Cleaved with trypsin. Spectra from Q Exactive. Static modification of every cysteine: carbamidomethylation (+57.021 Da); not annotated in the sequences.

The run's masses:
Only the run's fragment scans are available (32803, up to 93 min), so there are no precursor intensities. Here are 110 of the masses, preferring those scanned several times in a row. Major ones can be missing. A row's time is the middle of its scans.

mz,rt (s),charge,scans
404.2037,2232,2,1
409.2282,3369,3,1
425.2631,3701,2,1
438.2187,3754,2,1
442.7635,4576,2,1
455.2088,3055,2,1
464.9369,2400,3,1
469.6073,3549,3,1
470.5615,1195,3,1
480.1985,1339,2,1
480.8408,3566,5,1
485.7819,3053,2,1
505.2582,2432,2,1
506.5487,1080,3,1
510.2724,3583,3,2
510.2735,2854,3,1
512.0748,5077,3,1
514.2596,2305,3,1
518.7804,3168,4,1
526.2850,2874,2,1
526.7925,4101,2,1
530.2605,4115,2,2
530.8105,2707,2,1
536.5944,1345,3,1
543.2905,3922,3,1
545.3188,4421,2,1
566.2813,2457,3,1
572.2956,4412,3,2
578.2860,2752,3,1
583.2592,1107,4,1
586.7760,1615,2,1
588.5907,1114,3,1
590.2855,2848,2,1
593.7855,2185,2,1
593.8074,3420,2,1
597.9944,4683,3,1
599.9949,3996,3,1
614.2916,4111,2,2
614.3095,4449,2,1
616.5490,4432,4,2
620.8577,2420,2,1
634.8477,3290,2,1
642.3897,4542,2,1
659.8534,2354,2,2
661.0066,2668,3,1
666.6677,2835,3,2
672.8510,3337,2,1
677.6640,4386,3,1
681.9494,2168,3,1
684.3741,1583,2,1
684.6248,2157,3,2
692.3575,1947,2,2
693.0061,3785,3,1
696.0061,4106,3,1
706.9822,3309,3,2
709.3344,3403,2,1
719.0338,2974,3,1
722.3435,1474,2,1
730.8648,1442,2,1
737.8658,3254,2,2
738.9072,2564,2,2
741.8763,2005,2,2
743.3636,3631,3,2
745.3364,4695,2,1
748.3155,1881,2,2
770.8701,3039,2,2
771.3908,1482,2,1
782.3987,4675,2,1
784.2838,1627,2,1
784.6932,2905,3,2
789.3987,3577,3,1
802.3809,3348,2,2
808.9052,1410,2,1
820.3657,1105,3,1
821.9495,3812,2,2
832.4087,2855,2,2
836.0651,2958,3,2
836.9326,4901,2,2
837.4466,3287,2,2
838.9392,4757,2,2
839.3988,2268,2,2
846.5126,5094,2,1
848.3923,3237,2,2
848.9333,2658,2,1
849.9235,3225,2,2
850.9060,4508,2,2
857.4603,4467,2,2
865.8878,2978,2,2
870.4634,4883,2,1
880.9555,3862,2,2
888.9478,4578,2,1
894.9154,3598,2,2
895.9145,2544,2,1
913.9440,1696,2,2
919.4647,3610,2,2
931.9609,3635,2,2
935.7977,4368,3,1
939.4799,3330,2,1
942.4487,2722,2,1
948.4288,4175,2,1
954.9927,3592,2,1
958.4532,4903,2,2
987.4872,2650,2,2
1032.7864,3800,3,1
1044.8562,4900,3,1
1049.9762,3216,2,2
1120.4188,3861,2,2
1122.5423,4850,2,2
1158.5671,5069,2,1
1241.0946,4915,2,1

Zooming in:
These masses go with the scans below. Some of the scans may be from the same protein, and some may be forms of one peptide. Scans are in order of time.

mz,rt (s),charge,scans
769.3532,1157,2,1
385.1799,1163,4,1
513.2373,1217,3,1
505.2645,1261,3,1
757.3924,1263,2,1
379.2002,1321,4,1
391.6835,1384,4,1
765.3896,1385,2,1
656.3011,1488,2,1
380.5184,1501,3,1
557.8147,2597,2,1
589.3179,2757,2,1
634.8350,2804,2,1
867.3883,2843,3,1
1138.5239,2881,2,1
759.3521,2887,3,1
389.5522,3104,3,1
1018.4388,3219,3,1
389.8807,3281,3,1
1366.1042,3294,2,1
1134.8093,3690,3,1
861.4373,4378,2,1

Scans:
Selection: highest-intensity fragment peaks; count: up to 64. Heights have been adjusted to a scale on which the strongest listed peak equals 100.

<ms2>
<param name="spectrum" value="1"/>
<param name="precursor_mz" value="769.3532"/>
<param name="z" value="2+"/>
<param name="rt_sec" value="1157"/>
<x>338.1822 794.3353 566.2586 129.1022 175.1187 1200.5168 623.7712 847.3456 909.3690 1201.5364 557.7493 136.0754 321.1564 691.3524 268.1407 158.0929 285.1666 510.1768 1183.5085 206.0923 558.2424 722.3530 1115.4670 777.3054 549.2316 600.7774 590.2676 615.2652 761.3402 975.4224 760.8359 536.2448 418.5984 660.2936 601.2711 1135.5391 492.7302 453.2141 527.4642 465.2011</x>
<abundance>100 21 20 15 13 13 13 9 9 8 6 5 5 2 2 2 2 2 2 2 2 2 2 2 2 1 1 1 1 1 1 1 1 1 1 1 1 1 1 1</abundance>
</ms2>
Fragment assignments: 175.1187 is y1 | 338.1822 is y2 | 590.2676 is y4 | 847.3456 is y6 | 566.2586 is y8++ | 623.7712 is y9++ | 691.3524 is b5 | 1200.5168 is b9 | 158.0929 is y1-NH3 | 321.1564 is y2-NH3 | 557.7493 is y8-NH3++ | 760.8359 is parent-NH3++ | 285.1666 is QR internal | 510.1768 is PCHD internal | 136.0754 is imm. Y | 761.3402 is parent-NH3++ isotope
Rank 1: YKDQRPCHDYR, 0.99

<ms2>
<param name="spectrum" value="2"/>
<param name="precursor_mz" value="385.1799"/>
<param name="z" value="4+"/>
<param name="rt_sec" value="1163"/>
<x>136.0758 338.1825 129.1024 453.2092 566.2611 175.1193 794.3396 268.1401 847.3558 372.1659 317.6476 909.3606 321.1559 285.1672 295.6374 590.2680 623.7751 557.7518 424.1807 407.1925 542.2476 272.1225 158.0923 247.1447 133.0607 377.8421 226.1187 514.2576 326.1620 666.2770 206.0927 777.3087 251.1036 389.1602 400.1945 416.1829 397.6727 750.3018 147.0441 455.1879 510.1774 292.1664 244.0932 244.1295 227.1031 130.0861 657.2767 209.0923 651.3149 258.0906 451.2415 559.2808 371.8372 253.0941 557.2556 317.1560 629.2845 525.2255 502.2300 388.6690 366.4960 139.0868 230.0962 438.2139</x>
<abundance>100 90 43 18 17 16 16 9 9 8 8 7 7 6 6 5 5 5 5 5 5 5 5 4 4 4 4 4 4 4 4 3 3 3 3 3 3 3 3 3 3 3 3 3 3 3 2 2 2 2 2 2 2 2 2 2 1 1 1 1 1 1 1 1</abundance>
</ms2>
The same neutral mass as scan 1, in a different charge state and at about the same time. The peaks in common include scan 1's y1, y2, y4, y6, y8++ and y9++.
Fragment assignments: 175.1193 is y1 | 338.1825 is y2 | 453.2092 is y3 | 590.2680 is y4 | 295.6374 is y4++ | 750.3018 is y5 | 847.3558 is y6 | 424.1807 is y6++ | 502.2300 is y7++ | 566.2611 is y8++ | 377.8421 is y8+++ | 623.7751 is y9++ | 416.1829 is y9+++ | 292.1664 is b2 | 407.1925 is b3 | 158.0923 is y1-NH3 | 321.1559 is y2-NH3 | 557.2556 is y8-H2O++ | 557.7518 is y8-NH3++ | 230.0962 is PC-CO internal | 244.0932 is DQ internal | 244.1295 is KD internal | 253.0941 is HD internal | 258.0906 is PC internal | 285.1672 is QR internal | 400.1945 is DQR internal | 510.1774 is PCHD internal | 542.2476 is QRPC internal | 136.0758 is imm. Y
Rank 1: YKDQRPCHDYR, 0.99

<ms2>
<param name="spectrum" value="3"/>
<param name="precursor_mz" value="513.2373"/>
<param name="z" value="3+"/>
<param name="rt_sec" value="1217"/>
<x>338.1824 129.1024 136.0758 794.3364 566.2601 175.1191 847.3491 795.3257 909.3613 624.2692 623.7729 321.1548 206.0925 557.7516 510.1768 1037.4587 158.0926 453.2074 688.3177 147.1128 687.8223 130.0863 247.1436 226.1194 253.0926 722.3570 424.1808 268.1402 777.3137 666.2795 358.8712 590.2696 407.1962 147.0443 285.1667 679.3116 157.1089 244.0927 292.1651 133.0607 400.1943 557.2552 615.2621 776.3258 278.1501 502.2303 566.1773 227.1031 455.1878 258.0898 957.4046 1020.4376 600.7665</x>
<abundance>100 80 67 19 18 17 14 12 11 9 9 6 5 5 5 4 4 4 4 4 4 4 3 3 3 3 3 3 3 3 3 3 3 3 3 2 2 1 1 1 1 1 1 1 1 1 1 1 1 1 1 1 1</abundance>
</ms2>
Same neutral mass as scan 2, at another charge. The peaks in common include scan 2's y2, y3, y4, y6, y6++, y7++, y8++ and y9++.
Fragment assignments: 175.1191 is y1 | 338.1824 is y2 | 453.2074 is y3 | 590.2696 is y4 | 847.3491 is y6 | 424.1808 is y6++ | 502.2303 is y7++ | 566.2601 is y8++ | 623.7729 is y9++ | 687.8223 is y10++ | 292.1651 is b2 | 407.1962 is b3 | 600.7665 is b9++ | 157.1089 is y1-H2O | 158.0926 is y1-NH3 | 321.1548 is y2-NH3 | 557.2552 is y8-H2O++ | 557.7516 is y8-NH3++ | 615.2621 is y9-NH3++ | 679.3116 is y10-NH3++ | 244.0927 is DQ internal | 253.0926 is HD internal | 258.0898 is PC internal | 285.1667 is QR internal | 400.1943 is DQR internal | 510.1768 is PCHD internal | 136.0758 is imm. Y | 624.2692 is y9++ isotope | 688.3177 is y10++ isotope
Rank 1: YKDQRPCHDYR, 0.99

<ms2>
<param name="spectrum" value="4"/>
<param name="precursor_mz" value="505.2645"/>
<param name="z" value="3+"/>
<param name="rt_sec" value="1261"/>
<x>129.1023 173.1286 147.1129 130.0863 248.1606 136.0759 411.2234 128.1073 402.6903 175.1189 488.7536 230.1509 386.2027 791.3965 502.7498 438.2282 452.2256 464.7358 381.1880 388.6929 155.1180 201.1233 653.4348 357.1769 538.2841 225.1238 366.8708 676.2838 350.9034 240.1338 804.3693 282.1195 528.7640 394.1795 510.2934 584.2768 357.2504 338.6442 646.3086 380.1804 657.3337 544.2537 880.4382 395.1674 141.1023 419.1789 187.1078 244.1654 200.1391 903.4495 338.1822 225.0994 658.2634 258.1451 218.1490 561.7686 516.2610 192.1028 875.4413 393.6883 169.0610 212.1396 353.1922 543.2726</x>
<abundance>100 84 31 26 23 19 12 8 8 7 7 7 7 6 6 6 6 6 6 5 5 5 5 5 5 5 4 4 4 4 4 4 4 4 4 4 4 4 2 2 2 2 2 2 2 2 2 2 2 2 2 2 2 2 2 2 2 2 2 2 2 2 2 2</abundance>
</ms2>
Fragment assignments: 147.1129 is y1 | 248.1606 is y2 | 411.2234 is y3 | 510.2934 is y4 | 464.7358 is y8++ | 528.7640 is y10++ | 657.3337 is y12++ | 201.1233 is b2 | 258.1451 is b5++ | 502.7498 is b10++ | 129.1023 is y1-H2O | 130.0863 is y1-NH3 | 230.1509 is y2-H2O | 584.2768 is y11-H2O++ | 543.2726 is b11-H2O++ | 173.1286 is a2 | 225.0994 is SH internal | 282.1195 is HGS internal | 381.1880 is GSHV internal | 386.2027 is KEGA internal | 395.1674 is EGAH internal | 419.1789 is HGSH internal | 136.0759 is imm. Y
Rank 1: SIKEGAHGSHVYTK, 0.99

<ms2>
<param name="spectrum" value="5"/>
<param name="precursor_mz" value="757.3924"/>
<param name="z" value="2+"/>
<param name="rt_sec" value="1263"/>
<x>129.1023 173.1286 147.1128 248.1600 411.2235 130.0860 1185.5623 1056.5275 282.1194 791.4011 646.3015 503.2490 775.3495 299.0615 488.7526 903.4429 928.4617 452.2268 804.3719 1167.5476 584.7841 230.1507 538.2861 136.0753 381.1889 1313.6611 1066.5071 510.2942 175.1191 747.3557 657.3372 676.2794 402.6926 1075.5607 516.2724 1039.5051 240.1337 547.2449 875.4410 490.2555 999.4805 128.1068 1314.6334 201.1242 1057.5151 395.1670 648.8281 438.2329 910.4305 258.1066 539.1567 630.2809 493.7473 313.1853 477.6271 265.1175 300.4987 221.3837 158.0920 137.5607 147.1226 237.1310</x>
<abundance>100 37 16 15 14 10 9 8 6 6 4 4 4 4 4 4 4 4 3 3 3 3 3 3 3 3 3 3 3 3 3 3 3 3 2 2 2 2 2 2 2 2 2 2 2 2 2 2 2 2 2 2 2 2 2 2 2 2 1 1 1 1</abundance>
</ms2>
Same neutral mass as scan 4, in a different charge state and at about the same time. Shared peaks include scan 4's b2, y1, y2, y3, y4 and y12++.
Fragment assignments: 147.1128 is y1 | 248.1600 is y2 | 411.2235 is y3 | 510.2942 is y4 | 791.4011 is y7 | 928.4617 is y8 | 1056.5275 is y10 | 1185.5623 is y11 | 1313.6611 is y12 | 657.3372 is y12++ | 201.1242 is b2 | 129.1023 is y1-H2O | 130.0860 is y1-NH3 | 230.1507 is y2-H2O | 1039.5051 is y10-NH3 | 1167.5476 is y11-H2O | 648.8281 is y12-NH3++ | 493.7473 is b10-H2O++ | 173.1286 is a2 | 258.1066 is EGA internal | 265.1175 is YT internal | 282.1194 is HGS internal | 381.1889 is GSHV internal | 395.1670 is EGAH internal | 136.0753 is imm. Y
Rank 1: SIKEGAHGSHVYTK, 0.99

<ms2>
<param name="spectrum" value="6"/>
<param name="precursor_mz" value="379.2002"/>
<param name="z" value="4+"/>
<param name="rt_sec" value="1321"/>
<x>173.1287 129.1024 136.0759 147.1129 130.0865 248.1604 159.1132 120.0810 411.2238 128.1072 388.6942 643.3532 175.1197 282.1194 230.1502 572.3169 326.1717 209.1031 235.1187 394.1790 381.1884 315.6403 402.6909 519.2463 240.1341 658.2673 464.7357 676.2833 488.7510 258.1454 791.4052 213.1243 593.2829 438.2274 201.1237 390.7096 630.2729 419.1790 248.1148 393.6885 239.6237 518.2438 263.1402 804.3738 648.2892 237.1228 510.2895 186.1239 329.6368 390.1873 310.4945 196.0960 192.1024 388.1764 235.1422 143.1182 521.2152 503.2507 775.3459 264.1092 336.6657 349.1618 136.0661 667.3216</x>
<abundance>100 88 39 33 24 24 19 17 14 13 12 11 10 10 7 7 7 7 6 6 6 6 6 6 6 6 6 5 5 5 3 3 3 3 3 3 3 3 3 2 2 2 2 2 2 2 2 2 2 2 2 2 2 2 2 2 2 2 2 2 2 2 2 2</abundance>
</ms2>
Same neutral mass as scan 4, in a different charge state. The peaks in common include scan 4's b2, b5++, y1, y2, y3, y4 and y8++.
Fragment assignments: 147.1129 is y1 | 248.1604 is y2 | 411.2238 is y3 | 510.2895 is y4 | 791.4052 is y7 | 464.7357 is y8++ | 593.2829 is y11++ | 201.1237 is b2 | 258.1454 is b5++ | 129.1024 is y1-H2O | 130.0865 is y1-NH3 | 230.1502 is y2-H2O | 173.1287 is a2 | 209.1031 is AH internal | 235.1422 is VY-CO internal | 263.1402 is VY internal | 264.1092 is HGS-H2O internal | 282.1194 is HGS internal | 381.1884 is GSHV internal | 419.1790 is HGSH internal | 136.0759 is imm. Y
Rank 1: SIKEGAHGSHVYTK, 0.99

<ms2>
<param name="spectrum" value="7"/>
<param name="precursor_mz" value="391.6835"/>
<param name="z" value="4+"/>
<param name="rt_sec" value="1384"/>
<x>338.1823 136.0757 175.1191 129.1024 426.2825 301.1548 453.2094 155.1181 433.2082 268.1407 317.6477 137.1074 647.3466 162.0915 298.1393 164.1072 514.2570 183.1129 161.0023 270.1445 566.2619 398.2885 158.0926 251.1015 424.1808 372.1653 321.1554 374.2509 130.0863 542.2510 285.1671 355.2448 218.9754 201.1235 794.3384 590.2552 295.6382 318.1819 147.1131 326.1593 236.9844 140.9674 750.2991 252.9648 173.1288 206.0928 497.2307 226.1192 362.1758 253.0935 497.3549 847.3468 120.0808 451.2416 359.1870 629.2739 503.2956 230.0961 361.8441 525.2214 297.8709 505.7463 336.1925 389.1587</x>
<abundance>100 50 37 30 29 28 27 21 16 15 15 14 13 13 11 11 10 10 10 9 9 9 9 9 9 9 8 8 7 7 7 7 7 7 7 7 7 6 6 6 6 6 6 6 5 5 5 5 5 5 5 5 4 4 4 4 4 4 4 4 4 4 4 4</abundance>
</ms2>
Relative to scan 1, the neutral mass is about 26.01 Da heavier. Shared peaks include scan 1's y1, y2, y6 and y8++.
Fragment assignments: 175.1191 is y1 | 338.1823 is y2 | 453.2094 is y3 | 295.6382 is y4++ | 750.2991 is y5 | 847.3468 is y6 | 424.1808 is y6++ | 566.2619 is y8++ | 318.1819 is b2 | 433.2082 is b3 | 359.1870 is b5++ | 158.0926 is y1-NH3 | 321.1554 is y2-NH3 | 301.1548 is b2-NH3 | 162.0915 is a1 | 253.0935 is HD internal | 285.1671 is QR internal | 542.2510 is QRPC internal | 136.0757 is imm. Y
Rank 1: [Delta:H(2)C(2)]-YKDQRPCHDYR, 0.90

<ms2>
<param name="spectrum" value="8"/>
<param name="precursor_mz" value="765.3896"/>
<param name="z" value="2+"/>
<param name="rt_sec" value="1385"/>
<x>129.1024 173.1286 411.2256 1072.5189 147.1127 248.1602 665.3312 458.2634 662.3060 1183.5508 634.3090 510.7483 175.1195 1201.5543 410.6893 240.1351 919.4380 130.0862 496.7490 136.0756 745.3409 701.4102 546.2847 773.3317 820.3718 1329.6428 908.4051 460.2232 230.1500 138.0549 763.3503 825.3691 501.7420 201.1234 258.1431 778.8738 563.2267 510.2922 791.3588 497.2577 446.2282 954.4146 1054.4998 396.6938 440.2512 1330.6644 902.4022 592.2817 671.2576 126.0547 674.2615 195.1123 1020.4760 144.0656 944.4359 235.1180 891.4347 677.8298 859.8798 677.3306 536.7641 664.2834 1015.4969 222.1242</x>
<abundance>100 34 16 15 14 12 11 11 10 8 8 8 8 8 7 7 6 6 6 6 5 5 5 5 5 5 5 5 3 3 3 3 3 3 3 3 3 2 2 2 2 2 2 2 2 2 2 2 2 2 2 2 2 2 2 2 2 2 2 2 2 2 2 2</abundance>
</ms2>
Fragment assignments: 147.1127 is y1 | 248.1602 is y2 | 411.2256 is y3 | 510.2922 is y4 | 1015.4969 is y9 | 1072.5189 is y10 | 536.7641 is y10++ | 1201.5543 is y11 | 1329.6428 is y12 | 665.3312 is y12++ | 201.1234 is b2 | 458.2634 is b4 | 1020.4760 is b10 | 510.7483 is b10++ | 129.1024 is y1-H2O | 130.0862 is y1-NH3 | 230.1500 is y2-H2O | 1054.4998 is y10-H2O | 1183.5508 is y11-H2O | 592.2817 is y11-H2O++ | 440.2512 is b4-H2O | 501.7420 is b10-H2O++ | 173.1286 is a2 | 240.1351 is KE-H2O internal | 258.1431 is KE internal | 136.0756 is imm. Y
Rank 1: SIKEGAH[Oxidation]GSHVYTK, 0.35; alternatively SIKEGAHGSH[Oxidation]VYTK, 0.35

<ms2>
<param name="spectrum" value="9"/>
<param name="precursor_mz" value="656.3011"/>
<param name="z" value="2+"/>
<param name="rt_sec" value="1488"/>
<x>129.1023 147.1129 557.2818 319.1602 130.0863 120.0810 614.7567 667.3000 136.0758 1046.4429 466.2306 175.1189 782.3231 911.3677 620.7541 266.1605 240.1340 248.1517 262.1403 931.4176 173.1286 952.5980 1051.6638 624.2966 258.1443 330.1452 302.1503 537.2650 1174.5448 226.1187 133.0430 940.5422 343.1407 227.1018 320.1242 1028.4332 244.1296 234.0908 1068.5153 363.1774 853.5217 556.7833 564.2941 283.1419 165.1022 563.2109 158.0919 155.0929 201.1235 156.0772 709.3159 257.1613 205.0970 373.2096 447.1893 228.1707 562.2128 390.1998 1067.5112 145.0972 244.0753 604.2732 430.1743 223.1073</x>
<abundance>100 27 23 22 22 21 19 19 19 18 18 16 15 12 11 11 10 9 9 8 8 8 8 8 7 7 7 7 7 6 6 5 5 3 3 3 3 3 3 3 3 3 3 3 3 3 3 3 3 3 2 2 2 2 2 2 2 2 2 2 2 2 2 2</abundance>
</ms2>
Fragment assignments: 147.1129 is y1 | 262.1403 is y2 | 319.1602 is y3 | 466.2306 is y4 | 537.2650 is y5 | 624.2966 is y6 | 931.4176 is y9 | 1046.4429 is y10 | 1174.5448 is y11 | 266.1605 is b2 | 129.1023 is y1-H2O | 130.0863 is y1-NH3 | 244.1296 is y2-H2O | 1028.4332 is y10-H2O | 248.1517 is b2-H2O | 363.1774 is b3-H2O | 320.1242 is FGD internal | 120.0810 is imm. F | 136.0758 is imm. Y
Rank 1: HKDGSYSAFGDK, 0.99

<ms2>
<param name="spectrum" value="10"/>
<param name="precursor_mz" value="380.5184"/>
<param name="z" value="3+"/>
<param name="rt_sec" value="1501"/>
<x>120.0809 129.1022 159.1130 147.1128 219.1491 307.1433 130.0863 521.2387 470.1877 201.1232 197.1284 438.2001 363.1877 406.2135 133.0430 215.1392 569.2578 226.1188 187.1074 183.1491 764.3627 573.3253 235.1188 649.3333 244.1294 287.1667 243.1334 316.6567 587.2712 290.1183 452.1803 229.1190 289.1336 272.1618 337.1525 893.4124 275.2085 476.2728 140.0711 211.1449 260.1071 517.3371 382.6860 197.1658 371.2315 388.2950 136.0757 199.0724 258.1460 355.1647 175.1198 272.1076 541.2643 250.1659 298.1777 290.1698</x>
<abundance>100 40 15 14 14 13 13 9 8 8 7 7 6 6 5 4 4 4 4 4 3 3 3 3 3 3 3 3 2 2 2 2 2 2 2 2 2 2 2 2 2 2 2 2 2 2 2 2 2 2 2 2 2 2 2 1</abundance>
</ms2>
Fragment assignments: 147.1128 is y1 | 307.1433 is y2 | 406.2135 is y3 | 521.2387 is y4 | 649.3333 is y5 | 764.3627 is y6 | 382.6860 is y6++ | 893.4124 is y7 | 129.1022 is y1-H2O | 130.0863 is y1-NH3 | 289.1336 is y2-H2O | 290.1183 is y2-NH3 | 316.6567 is y5-NH3++ | 438.2001 is y7-H2O++ | 219.1491 is a2 | 201.1232 is VE-CO internal | 229.1190 is VE internal | 244.1294 is DK internal | 260.1071 is VC internal | 120.0809 is imm. F | 133.0430 is imm. C(cam)
Rank 1: FVEDKDVCK, 0.99

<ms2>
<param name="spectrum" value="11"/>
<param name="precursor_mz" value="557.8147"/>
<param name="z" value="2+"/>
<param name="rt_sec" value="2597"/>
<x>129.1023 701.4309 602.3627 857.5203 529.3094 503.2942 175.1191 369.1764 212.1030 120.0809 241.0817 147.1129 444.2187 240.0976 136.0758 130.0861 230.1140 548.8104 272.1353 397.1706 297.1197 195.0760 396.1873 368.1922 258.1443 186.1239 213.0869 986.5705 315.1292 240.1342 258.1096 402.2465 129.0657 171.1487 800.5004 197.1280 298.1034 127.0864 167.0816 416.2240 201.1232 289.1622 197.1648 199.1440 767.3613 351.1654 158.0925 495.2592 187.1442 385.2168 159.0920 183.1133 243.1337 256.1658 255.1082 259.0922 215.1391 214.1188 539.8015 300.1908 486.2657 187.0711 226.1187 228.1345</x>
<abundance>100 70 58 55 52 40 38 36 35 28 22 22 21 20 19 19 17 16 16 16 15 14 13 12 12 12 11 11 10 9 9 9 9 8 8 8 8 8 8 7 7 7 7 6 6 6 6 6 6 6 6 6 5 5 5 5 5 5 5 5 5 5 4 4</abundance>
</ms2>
Fragment assignments: 175.1191 is y1 | 289.1622 is y2 | 402.2465 is y3 | 503.2942 is y4 | 602.3627 is y5 | 701.4309 is y6 | 800.5004 is y7 | 857.5203 is y8 | 986.5705 is y9 | 258.1096 is b2 | 315.1292 is b3 | 158.0925 is y1-NH3 | 272.1353 is y2-NH3 | 385.2168 is y3-NH3 | 486.2657 is y4-NH3 | 240.0976 is b2-H2O | 241.0817 is b2-NH3 | 297.1197 is b3-H2O | 298.1034 is b3-NH3 | 396.1873 is b4-H2O | 397.1706 is b4-NH3 | 495.2592 is b5-H2O | 230.1140 is a2 | 548.8104 is parent-H2O++ | 171.1487 is VV-CO internal | 183.1133 is VT-H2O internal | 187.0711 is EG internal | 187.1442 is TI-CO internal | 197.1280 is TI-H2O internal | 199.1440 is VV internal | 201.1232 is VT internal | 215.1391 is TI internal | 228.1345 is IN internal | 256.1658 is GVV internal | 300.1908 is VVT internal
Rank 1: QEGVVVTINR, 0.99

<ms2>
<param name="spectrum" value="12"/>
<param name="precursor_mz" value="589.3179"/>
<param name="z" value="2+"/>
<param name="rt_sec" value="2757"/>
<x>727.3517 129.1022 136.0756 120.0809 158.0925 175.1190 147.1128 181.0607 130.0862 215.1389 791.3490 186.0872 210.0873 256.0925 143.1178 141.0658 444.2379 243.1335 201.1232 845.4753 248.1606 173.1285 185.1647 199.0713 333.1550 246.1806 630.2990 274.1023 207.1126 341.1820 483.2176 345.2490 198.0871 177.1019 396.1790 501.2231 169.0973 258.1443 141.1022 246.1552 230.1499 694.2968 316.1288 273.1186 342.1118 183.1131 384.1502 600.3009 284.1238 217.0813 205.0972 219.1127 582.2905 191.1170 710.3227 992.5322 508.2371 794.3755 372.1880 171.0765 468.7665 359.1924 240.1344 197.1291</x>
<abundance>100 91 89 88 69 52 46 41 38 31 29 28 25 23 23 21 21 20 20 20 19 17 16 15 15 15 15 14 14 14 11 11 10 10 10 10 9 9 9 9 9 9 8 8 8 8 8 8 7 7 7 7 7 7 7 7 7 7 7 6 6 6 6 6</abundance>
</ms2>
Fragment assignments: 147.1128 is y1 | 246.1806 is y2 | 345.2490 is y3 | 845.4753 is y9 | 992.5322 is y10 | 186.0872 is b2 | 333.1550 is b3 | 129.1022 is y1-H2O | 130.0862 is y1-NH3 | 316.1288 is b3-NH3 | 158.0925 is a2 | 273.1186 is GGGT internal | 120.0809 is imm. F
Rank 1: NAFGGGTEVVVK, 0.90

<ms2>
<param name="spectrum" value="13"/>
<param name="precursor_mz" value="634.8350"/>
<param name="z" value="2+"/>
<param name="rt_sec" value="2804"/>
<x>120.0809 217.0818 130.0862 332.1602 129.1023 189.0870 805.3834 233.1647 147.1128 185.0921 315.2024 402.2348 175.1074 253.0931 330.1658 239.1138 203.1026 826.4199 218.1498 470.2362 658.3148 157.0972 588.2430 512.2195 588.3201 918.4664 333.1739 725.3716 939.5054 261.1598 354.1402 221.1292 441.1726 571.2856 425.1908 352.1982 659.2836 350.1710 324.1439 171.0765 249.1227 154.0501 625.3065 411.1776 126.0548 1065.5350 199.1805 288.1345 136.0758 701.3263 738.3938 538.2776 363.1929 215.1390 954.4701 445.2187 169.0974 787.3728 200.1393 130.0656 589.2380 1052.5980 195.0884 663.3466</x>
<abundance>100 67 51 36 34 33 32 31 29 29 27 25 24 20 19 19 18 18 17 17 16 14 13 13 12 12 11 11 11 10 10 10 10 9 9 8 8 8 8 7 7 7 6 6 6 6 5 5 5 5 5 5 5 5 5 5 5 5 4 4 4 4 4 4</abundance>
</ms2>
Fragment assignments: 147.1128 is y1 | 218.1498 is y2 | 315.2024 is y3 | 402.2348 is y4 | 588.3201 is y5 | 725.3716 is y6 | 363.1929 is y6++ | 826.4199 is y7 | 939.5054 is y8 | 1052.5980 is y9 | 217.0818 is b2 | 330.1658 is b3 | 954.4701 is b8 | 129.1023 is y1-H2O | 130.0862 is y1-NH3 | 200.1393 is y2-H2O | 571.2856 is y5-NH3 | 663.3466 is b6-H2O | 189.0870 is a2 | 352.1982 is LTH internal | 411.1776 is HWS internal | 425.1908 is THW internal | 538.2776 is LTHW internal
Rank 1: SEILTHWSPAK, 0.99

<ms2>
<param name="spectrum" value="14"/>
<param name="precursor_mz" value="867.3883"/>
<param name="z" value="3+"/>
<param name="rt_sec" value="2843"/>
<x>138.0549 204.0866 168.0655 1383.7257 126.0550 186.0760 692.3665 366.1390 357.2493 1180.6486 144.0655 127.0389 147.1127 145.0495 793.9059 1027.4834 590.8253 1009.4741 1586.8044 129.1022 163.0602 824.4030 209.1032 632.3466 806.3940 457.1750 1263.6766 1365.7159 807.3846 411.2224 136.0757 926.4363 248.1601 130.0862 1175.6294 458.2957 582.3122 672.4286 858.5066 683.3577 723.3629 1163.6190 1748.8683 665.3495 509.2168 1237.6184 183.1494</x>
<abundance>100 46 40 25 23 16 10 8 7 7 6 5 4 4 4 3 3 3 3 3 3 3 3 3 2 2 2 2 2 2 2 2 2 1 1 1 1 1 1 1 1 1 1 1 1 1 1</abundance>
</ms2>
Fragment assignments: 147.1127 is y1 | 357.2493 is y3 | 458.2957 is y4 | 672.4286 is y6 | 858.5066 is y7 | 209.1032 is b2 | 723.3629 is b6 | 824.4030 is b7 | 129.1022 is y1-H2O | 130.0862 is y1-NH3 | 806.3940 is b7-H2O | 807.3846 is b7-NH3 | 138.0549 is HexNAc fragment | 144.0655 is HexNAc fragment | 168.0655 is HexNAc-2H2O | 186.0760 is HexNAc-H2O | 204.0866 is HexNAc | 366.1390 is HexHexNAc | 590.8253 is Y0++ | 692.3665 is Y1++ | 793.9059 is Y2++ | 1180.6486 is Y0 | 1383.7257 is Y1 | 1586.8044 is Y2 | 1748.8683 is Y3
Rank 1: HAN[Glycan:HexNAc3Hex5]WTLTPLK, 0.90

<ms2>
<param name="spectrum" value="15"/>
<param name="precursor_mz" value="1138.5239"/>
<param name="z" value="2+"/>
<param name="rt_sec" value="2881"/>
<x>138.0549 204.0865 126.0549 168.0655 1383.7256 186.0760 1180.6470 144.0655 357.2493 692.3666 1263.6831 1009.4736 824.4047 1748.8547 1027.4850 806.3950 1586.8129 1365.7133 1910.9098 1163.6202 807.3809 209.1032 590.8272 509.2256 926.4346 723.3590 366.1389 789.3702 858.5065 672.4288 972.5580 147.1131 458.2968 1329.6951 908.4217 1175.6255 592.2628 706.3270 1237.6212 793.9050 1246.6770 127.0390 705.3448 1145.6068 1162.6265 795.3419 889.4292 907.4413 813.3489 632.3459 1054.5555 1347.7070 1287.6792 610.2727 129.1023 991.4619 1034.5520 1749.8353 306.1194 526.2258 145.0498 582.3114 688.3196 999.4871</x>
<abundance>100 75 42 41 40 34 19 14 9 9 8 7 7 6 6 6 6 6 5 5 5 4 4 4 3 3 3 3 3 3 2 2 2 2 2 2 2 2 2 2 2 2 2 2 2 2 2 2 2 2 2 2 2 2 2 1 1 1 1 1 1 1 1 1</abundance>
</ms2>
Fragment assignments: 147.1131 is y1 | 357.2493 is y3 | 458.2968 is y4 | 672.4288 is y6 | 858.5065 is y7 | 972.5580 is y8 | 209.1032 is b2 | 509.2256 is b4 | 610.2727 is b5 | 723.3590 is b6 | 824.4047 is b7 | 129.1023 is y1-H2O | 306.1194 is b3-NH3 | 592.2628 is b5-H2O | 705.3448 is b6-H2O | 706.3270 is b6-NH3 | 806.3950 is b7-H2O | 807.3809 is b7-NH3 | 138.0549 is HexNAc fragment | 144.0655 is HexNAc fragment | 168.0655 is HexNAc-2H2O | 186.0760 is HexNAc-H2O | 204.0865 is HexNAc | 366.1389 is HexHexNAc | 590.8272 is Y0++ | 692.3666 is Y1++ | 793.9050 is Y2++ | 1180.6470 is Y0 | 1383.7256 is Y1 | 1586.8129 is Y2 | 1748.8547 is Y3 | 1910.9098 is Y4
Rank 1: HAN[Glycan:HexNAc3Hex3]WTLTPLK, 0.90

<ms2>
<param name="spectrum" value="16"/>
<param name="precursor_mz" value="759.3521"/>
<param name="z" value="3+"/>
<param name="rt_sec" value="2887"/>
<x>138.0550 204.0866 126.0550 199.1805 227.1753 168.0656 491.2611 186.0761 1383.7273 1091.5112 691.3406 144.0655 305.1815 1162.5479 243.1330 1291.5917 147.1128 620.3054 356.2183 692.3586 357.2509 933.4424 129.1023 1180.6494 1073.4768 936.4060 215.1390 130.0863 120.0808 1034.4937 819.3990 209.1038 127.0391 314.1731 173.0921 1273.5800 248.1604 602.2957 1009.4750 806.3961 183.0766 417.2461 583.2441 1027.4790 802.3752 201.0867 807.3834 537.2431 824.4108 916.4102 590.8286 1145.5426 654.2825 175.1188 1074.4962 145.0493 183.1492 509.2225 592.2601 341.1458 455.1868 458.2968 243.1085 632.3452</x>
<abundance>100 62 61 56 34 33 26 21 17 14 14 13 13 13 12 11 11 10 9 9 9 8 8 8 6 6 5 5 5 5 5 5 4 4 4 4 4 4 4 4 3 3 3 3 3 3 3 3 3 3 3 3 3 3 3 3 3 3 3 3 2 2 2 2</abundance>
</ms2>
Fragment assignments: 147.1128 is y1 | 357.2509 is y3 | 458.2968 is y4 | 209.1038 is b2 | 509.2225 is b4 | 824.4108 is b7 | 129.1023 is y1-H2O | 130.0863 is y1-NH3 | 592.2601 is b5-H2O | 806.3961 is b7-H2O | 807.3834 is b7-NH3 | 138.0550 is HexNAc fragment | 144.0655 is HexNAc fragment | 168.0656 is HexNAc-2H2O | 186.0761 is HexNAc-H2O | 204.0866 is HexNAc | 590.8286 is Y0++ | 692.3586 is Y1++ | 1180.6494 is Y0 | 1383.7273 is Y1 | 215.1390 is TL internal
Rank 1: HAN[Glycan:HexNAc3Hex3]WTLTPLK, 0.90

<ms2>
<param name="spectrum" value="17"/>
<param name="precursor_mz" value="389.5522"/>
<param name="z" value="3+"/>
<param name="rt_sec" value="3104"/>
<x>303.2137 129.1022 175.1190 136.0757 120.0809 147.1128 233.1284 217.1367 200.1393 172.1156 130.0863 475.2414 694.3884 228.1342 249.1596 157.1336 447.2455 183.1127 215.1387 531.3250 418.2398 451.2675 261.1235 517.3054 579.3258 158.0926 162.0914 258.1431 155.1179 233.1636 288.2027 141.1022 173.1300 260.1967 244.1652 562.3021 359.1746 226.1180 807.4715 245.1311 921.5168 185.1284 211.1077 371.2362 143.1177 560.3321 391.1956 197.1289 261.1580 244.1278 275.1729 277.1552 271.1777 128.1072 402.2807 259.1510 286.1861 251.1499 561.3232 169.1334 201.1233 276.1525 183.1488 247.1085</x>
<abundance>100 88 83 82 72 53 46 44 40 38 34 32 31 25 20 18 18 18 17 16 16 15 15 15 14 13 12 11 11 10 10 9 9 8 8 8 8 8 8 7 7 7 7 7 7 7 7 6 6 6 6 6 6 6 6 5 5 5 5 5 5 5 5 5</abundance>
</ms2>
Fragment assignments: 175.1190 is y1 | 288.2027 is y2 | 451.2675 is y3 | 579.3258 is y4 | 475.2414 is b4 | 158.0926 is y1-NH3 | 271.1777 is y2-NH3 | 562.3021 is y4-NH3 | 447.2455 is a4 | 120.0809 is imm. F | 136.0757 is imm. Y
Rank 1: RFNGLQYLR, 0.99

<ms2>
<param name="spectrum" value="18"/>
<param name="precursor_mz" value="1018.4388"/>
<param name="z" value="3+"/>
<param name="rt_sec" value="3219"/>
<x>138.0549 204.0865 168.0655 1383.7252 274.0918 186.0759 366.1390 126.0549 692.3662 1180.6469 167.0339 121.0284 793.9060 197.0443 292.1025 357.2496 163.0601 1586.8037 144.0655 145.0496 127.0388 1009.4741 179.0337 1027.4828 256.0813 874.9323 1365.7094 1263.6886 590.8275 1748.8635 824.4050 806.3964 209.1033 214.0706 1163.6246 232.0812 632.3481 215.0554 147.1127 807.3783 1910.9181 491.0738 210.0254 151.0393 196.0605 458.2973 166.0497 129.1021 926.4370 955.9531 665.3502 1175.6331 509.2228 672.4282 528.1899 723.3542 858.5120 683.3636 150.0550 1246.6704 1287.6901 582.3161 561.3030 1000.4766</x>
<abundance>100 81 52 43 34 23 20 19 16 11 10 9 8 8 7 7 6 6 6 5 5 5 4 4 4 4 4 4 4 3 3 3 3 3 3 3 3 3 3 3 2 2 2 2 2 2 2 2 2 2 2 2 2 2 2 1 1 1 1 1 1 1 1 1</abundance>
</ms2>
Fragment assignments: 147.1127 is y1 | 357.2496 is y3 | 458.2973 is y4 | 672.4282 is y6 | 858.5120 is y7 | 209.1033 is b2 | 509.2228 is b4 | 723.3542 is b6 | 824.4050 is b7 | 129.1021 is y1-H2O | 806.3964 is b7-H2O | 807.3783 is b7-NH3 | 138.0549 is HexNAc fragment | 144.0655 is HexNAc fragment | 168.0655 is HexNAc-2H2O | 186.0759 is HexNAc-H2O | 204.0865 is HexNAc | 274.0918 is NeuAc-H2O | 292.1025 is NeuAc | 366.1390 is HexHexNAc | 528.1899 is Hex2HexNAc | 590.8275 is Y0++ | 692.3662 is Y1++ | 793.9060 is Y2++ | 874.9323 is Y3++ | 955.9531 is Y4++ | 1180.6469 is Y0 | 1383.7252 is Y1 | 1586.8037 is Y2 | 1748.8635 is Y3 | 1910.9181 is Y4
Rank 1: HAN[Glycan:HexNAc3Hex6NeuAc1]WTLTPLK, 0.90

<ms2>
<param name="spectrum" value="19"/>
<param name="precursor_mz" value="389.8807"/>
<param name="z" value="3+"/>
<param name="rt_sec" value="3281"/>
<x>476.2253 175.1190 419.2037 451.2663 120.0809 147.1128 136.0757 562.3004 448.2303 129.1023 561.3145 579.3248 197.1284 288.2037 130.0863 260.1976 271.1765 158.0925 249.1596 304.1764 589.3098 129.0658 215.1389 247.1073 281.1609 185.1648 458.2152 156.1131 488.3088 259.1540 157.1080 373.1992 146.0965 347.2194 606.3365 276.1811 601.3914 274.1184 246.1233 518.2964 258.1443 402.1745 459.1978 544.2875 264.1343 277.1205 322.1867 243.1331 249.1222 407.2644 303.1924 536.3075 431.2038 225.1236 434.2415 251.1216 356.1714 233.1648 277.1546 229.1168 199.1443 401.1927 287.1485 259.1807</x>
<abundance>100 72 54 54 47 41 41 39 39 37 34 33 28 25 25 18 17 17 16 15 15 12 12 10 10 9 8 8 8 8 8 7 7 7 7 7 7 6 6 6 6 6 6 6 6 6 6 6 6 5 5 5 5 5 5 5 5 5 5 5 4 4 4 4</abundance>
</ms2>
Compared with scan 17, this peptide measures about 0.99 Da heavier. Recurring here: that scan's y1, y2, y3 and y4. Shifted by that mass: scan 17's b4 to 476.2253.
Fragment assignments: 175.1190 is y1 | 288.2037 is y2 | 451.2663 is y3 | 579.3248 is y4 | 304.1764 is b2 | 419.2037 is b3 | 476.2253 is b4 | 589.3098 is b5 | 157.1080 is y1-H2O | 158.0925 is y1-NH3 | 271.1765 is y2-NH3 | 434.2415 is y3-NH3 | 561.3145 is y4-H2O | 562.3004 is y4-NH3 | 287.1485 is b2-NH3 | 401.1927 is b3-H2O | 402.1745 is b3-NH3 | 458.2152 is b4-H2O | 459.1978 is b4-NH3 | 276.1811 is a2 | 448.2303 is a4 | 249.1596 is YL-CO internal | 277.1546 is YL internal | 518.2964 is LQYL internal | 120.0809 is imm. F | 136.0757 is imm. Y
Rank 1: RFN[Deamidated]GLQYLR, 0.99

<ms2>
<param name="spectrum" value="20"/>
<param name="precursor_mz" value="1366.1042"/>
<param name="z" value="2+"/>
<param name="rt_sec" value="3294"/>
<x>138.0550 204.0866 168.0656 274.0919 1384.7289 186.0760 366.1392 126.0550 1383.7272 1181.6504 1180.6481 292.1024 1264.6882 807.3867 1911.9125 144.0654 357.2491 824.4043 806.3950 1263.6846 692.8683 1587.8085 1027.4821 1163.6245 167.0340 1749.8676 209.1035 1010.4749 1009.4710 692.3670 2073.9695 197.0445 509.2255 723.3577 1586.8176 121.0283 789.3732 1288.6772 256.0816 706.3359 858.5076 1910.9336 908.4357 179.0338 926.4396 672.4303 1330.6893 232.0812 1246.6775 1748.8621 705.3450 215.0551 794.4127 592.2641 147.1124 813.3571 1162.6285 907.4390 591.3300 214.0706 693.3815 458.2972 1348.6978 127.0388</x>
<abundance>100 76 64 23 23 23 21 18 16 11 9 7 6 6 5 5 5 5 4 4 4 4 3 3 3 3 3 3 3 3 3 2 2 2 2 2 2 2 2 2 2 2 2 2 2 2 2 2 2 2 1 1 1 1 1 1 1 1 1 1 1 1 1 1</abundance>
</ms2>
Fragment assignments: 147.1124 is y1 | 357.2491 is y3 | 458.2972 is y4 | 672.4303 is y6 | 858.5076 is y7 | 209.1035 is b2 | 509.2255 is b4 | 723.3577 is b6 | 824.4043 is b7 | 592.2641 is b5-H2O | 705.3450 is b6-H2O | 706.3359 is b6-NH3 | 806.3950 is b7-H2O | 138.0550 is HexNAc fragment | 144.0654 is HexNAc fragment | 168.0656 is HexNAc-2H2O | 186.0760 is HexNAc-H2O | 204.0866 is HexNAc | 274.0919 is NeuAc-H2O | 292.1024 is NeuAc | 366.1392 is HexHexNAc | 692.3670 is Y1++ | 1180.6481 is Y0 | 1383.7272 is Y1 | 1586.8176 is Y2 | 1748.8621 is Y3 | 692.8683 is Y1++ isotope | 1181.6504 is Y0 isotope | 1384.7289 is Y1 isotope | 1587.8085 is Y2 isotope | 1749.8676 is Y3 isotope
Rank 1: HAN[Glycan:HexNAc3Hex4NeuAc1]WTLTPLK via the M+2 peak, 0.90

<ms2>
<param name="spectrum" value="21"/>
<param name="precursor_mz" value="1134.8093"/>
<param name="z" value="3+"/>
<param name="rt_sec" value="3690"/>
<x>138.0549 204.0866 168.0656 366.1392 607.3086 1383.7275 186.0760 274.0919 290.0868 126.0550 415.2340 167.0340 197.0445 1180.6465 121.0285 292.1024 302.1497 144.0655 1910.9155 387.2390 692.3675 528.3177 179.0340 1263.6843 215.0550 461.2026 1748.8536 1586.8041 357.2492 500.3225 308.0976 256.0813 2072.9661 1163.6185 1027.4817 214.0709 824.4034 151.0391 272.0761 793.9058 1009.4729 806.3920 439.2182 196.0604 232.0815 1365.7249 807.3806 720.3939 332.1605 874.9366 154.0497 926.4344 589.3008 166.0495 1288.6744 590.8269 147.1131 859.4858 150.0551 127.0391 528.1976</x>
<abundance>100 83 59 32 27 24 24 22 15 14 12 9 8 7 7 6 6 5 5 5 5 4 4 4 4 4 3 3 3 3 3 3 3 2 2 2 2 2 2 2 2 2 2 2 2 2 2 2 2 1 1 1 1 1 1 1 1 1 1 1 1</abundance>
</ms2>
Fragment assignments: 147.1131 is y1 | 357.2492 is y3 | 824.4034 is b7 | 806.3920 is b7-H2O | 807.3806 is b7-NH3 | 138.0549 is HexNAc fragment | 144.0655 is HexNAc fragment | 168.0656 is HexNAc-2H2O | 186.0760 is HexNAc-H2O | 204.0866 is HexNAc | 274.0919 is NeuAc-H2O | 290.0868 is NeuGc-H2O | 292.1024 is NeuAc | 308.0976 is NeuGc | 366.1392 is HexHexNAc | 528.1976 is Hex2HexNAc | 590.8269 is Y0++ | 692.3675 is Y1++ | 793.9058 is Y2++ | 874.9366 is Y3++ | 1180.6465 is Y0 | 1383.7275 is Y1 | 1586.8041 is Y2 | 1748.8536 is Y3 | 1910.9155 is Y4 | 2072.9661 is Y5
Rank 1: HAN[Glycan:HexNAc4Hex5NeuAc1NeuGc1]WTLTPLK via the M+1 peak, 0.90

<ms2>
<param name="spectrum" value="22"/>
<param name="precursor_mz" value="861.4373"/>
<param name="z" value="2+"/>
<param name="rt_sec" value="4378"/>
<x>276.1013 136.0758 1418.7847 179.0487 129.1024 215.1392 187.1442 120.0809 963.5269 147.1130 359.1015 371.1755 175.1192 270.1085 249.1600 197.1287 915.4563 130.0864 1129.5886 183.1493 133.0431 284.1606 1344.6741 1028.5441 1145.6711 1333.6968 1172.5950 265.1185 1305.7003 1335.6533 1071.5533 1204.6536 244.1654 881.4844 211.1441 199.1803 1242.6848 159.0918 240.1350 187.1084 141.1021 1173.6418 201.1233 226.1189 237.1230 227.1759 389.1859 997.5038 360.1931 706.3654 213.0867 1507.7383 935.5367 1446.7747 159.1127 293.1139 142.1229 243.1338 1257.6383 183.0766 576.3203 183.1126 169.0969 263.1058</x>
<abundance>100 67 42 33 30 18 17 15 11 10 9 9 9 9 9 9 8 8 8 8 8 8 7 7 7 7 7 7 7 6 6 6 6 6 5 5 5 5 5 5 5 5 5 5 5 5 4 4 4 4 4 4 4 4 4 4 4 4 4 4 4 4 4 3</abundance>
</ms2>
Fragment assignments: 179.0487 is y1 | 276.1013 is y2 | 389.1859 is y3 | 915.4563 is y7 | 1028.5441 is y8 | 1129.5886 is y9 | 1257.6383 is y10 | 1344.6741 is y11 | 1507.7383 is y12 | 215.1392 is b2 | 963.5269 is b8 | 1333.6968 is b11 | 1446.7747 is b12 | 371.1755 is y3-H2O | 197.1287 is b2-H2O | 360.1931 is b3-H2O | 187.1442 is a2 | 935.5367 is a8 | 1305.7003 is a11 | 1418.7847 is a12 | 183.1493 is PI-CO internal | 211.1441 is PI internal | 237.1230 is TY-CO internal | 265.1185 is TY internal | 133.0431 is imm. C(cam) | 136.0758 is imm. Y
Rank 1: LTYSQTLRPICLPC, 0.99

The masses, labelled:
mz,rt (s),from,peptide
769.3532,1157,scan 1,YKDQRPCHDYR
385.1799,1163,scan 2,YKDQRPCHDYR
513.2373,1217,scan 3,YKDQRPCHDYR
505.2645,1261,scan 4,SIKEGAHGSHVYTK
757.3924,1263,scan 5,SIKEGAHGSHVYTK
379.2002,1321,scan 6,SIKEGAHGSHVYTK
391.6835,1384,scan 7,[Delta:H(2)C(2)]-YKDQRPCHDYR
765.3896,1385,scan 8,SIKEGAH[Oxidation]GSHVYTK (only a guess)
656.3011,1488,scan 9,HKDGSYSAFGDK
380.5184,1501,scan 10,FVEDKDVCK
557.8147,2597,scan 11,QEGVVVTINR
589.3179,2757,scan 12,NAFGGGTEVVVK
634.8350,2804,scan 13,SEILTHWSPAK
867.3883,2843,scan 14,HAN[Glycan:HexNAc3Hex5]WTLTPLK
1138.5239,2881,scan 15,HAN[Glycan:HexNAc3Hex3]WTLTPLK
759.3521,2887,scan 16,HAN[Glycan:HexNAc3Hex3]WTLTPLK
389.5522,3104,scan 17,RFNGLQYLR
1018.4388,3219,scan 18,HAN[Glycan:HexNAc3Hex6NeuAc1]WTLTPLK
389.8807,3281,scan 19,RFN[Deamidated]GLQYLR
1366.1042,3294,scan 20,HAN[Glycan:HexNAc3Hex4NeuAc1]WTLTPLK via the M+2 peak
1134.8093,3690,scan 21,HAN[Glycan:HexNAc4Hex5NeuAc1NeuGc1]WTLTPLK via the M+1 peak
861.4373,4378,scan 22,LTYSQTLRPICLPC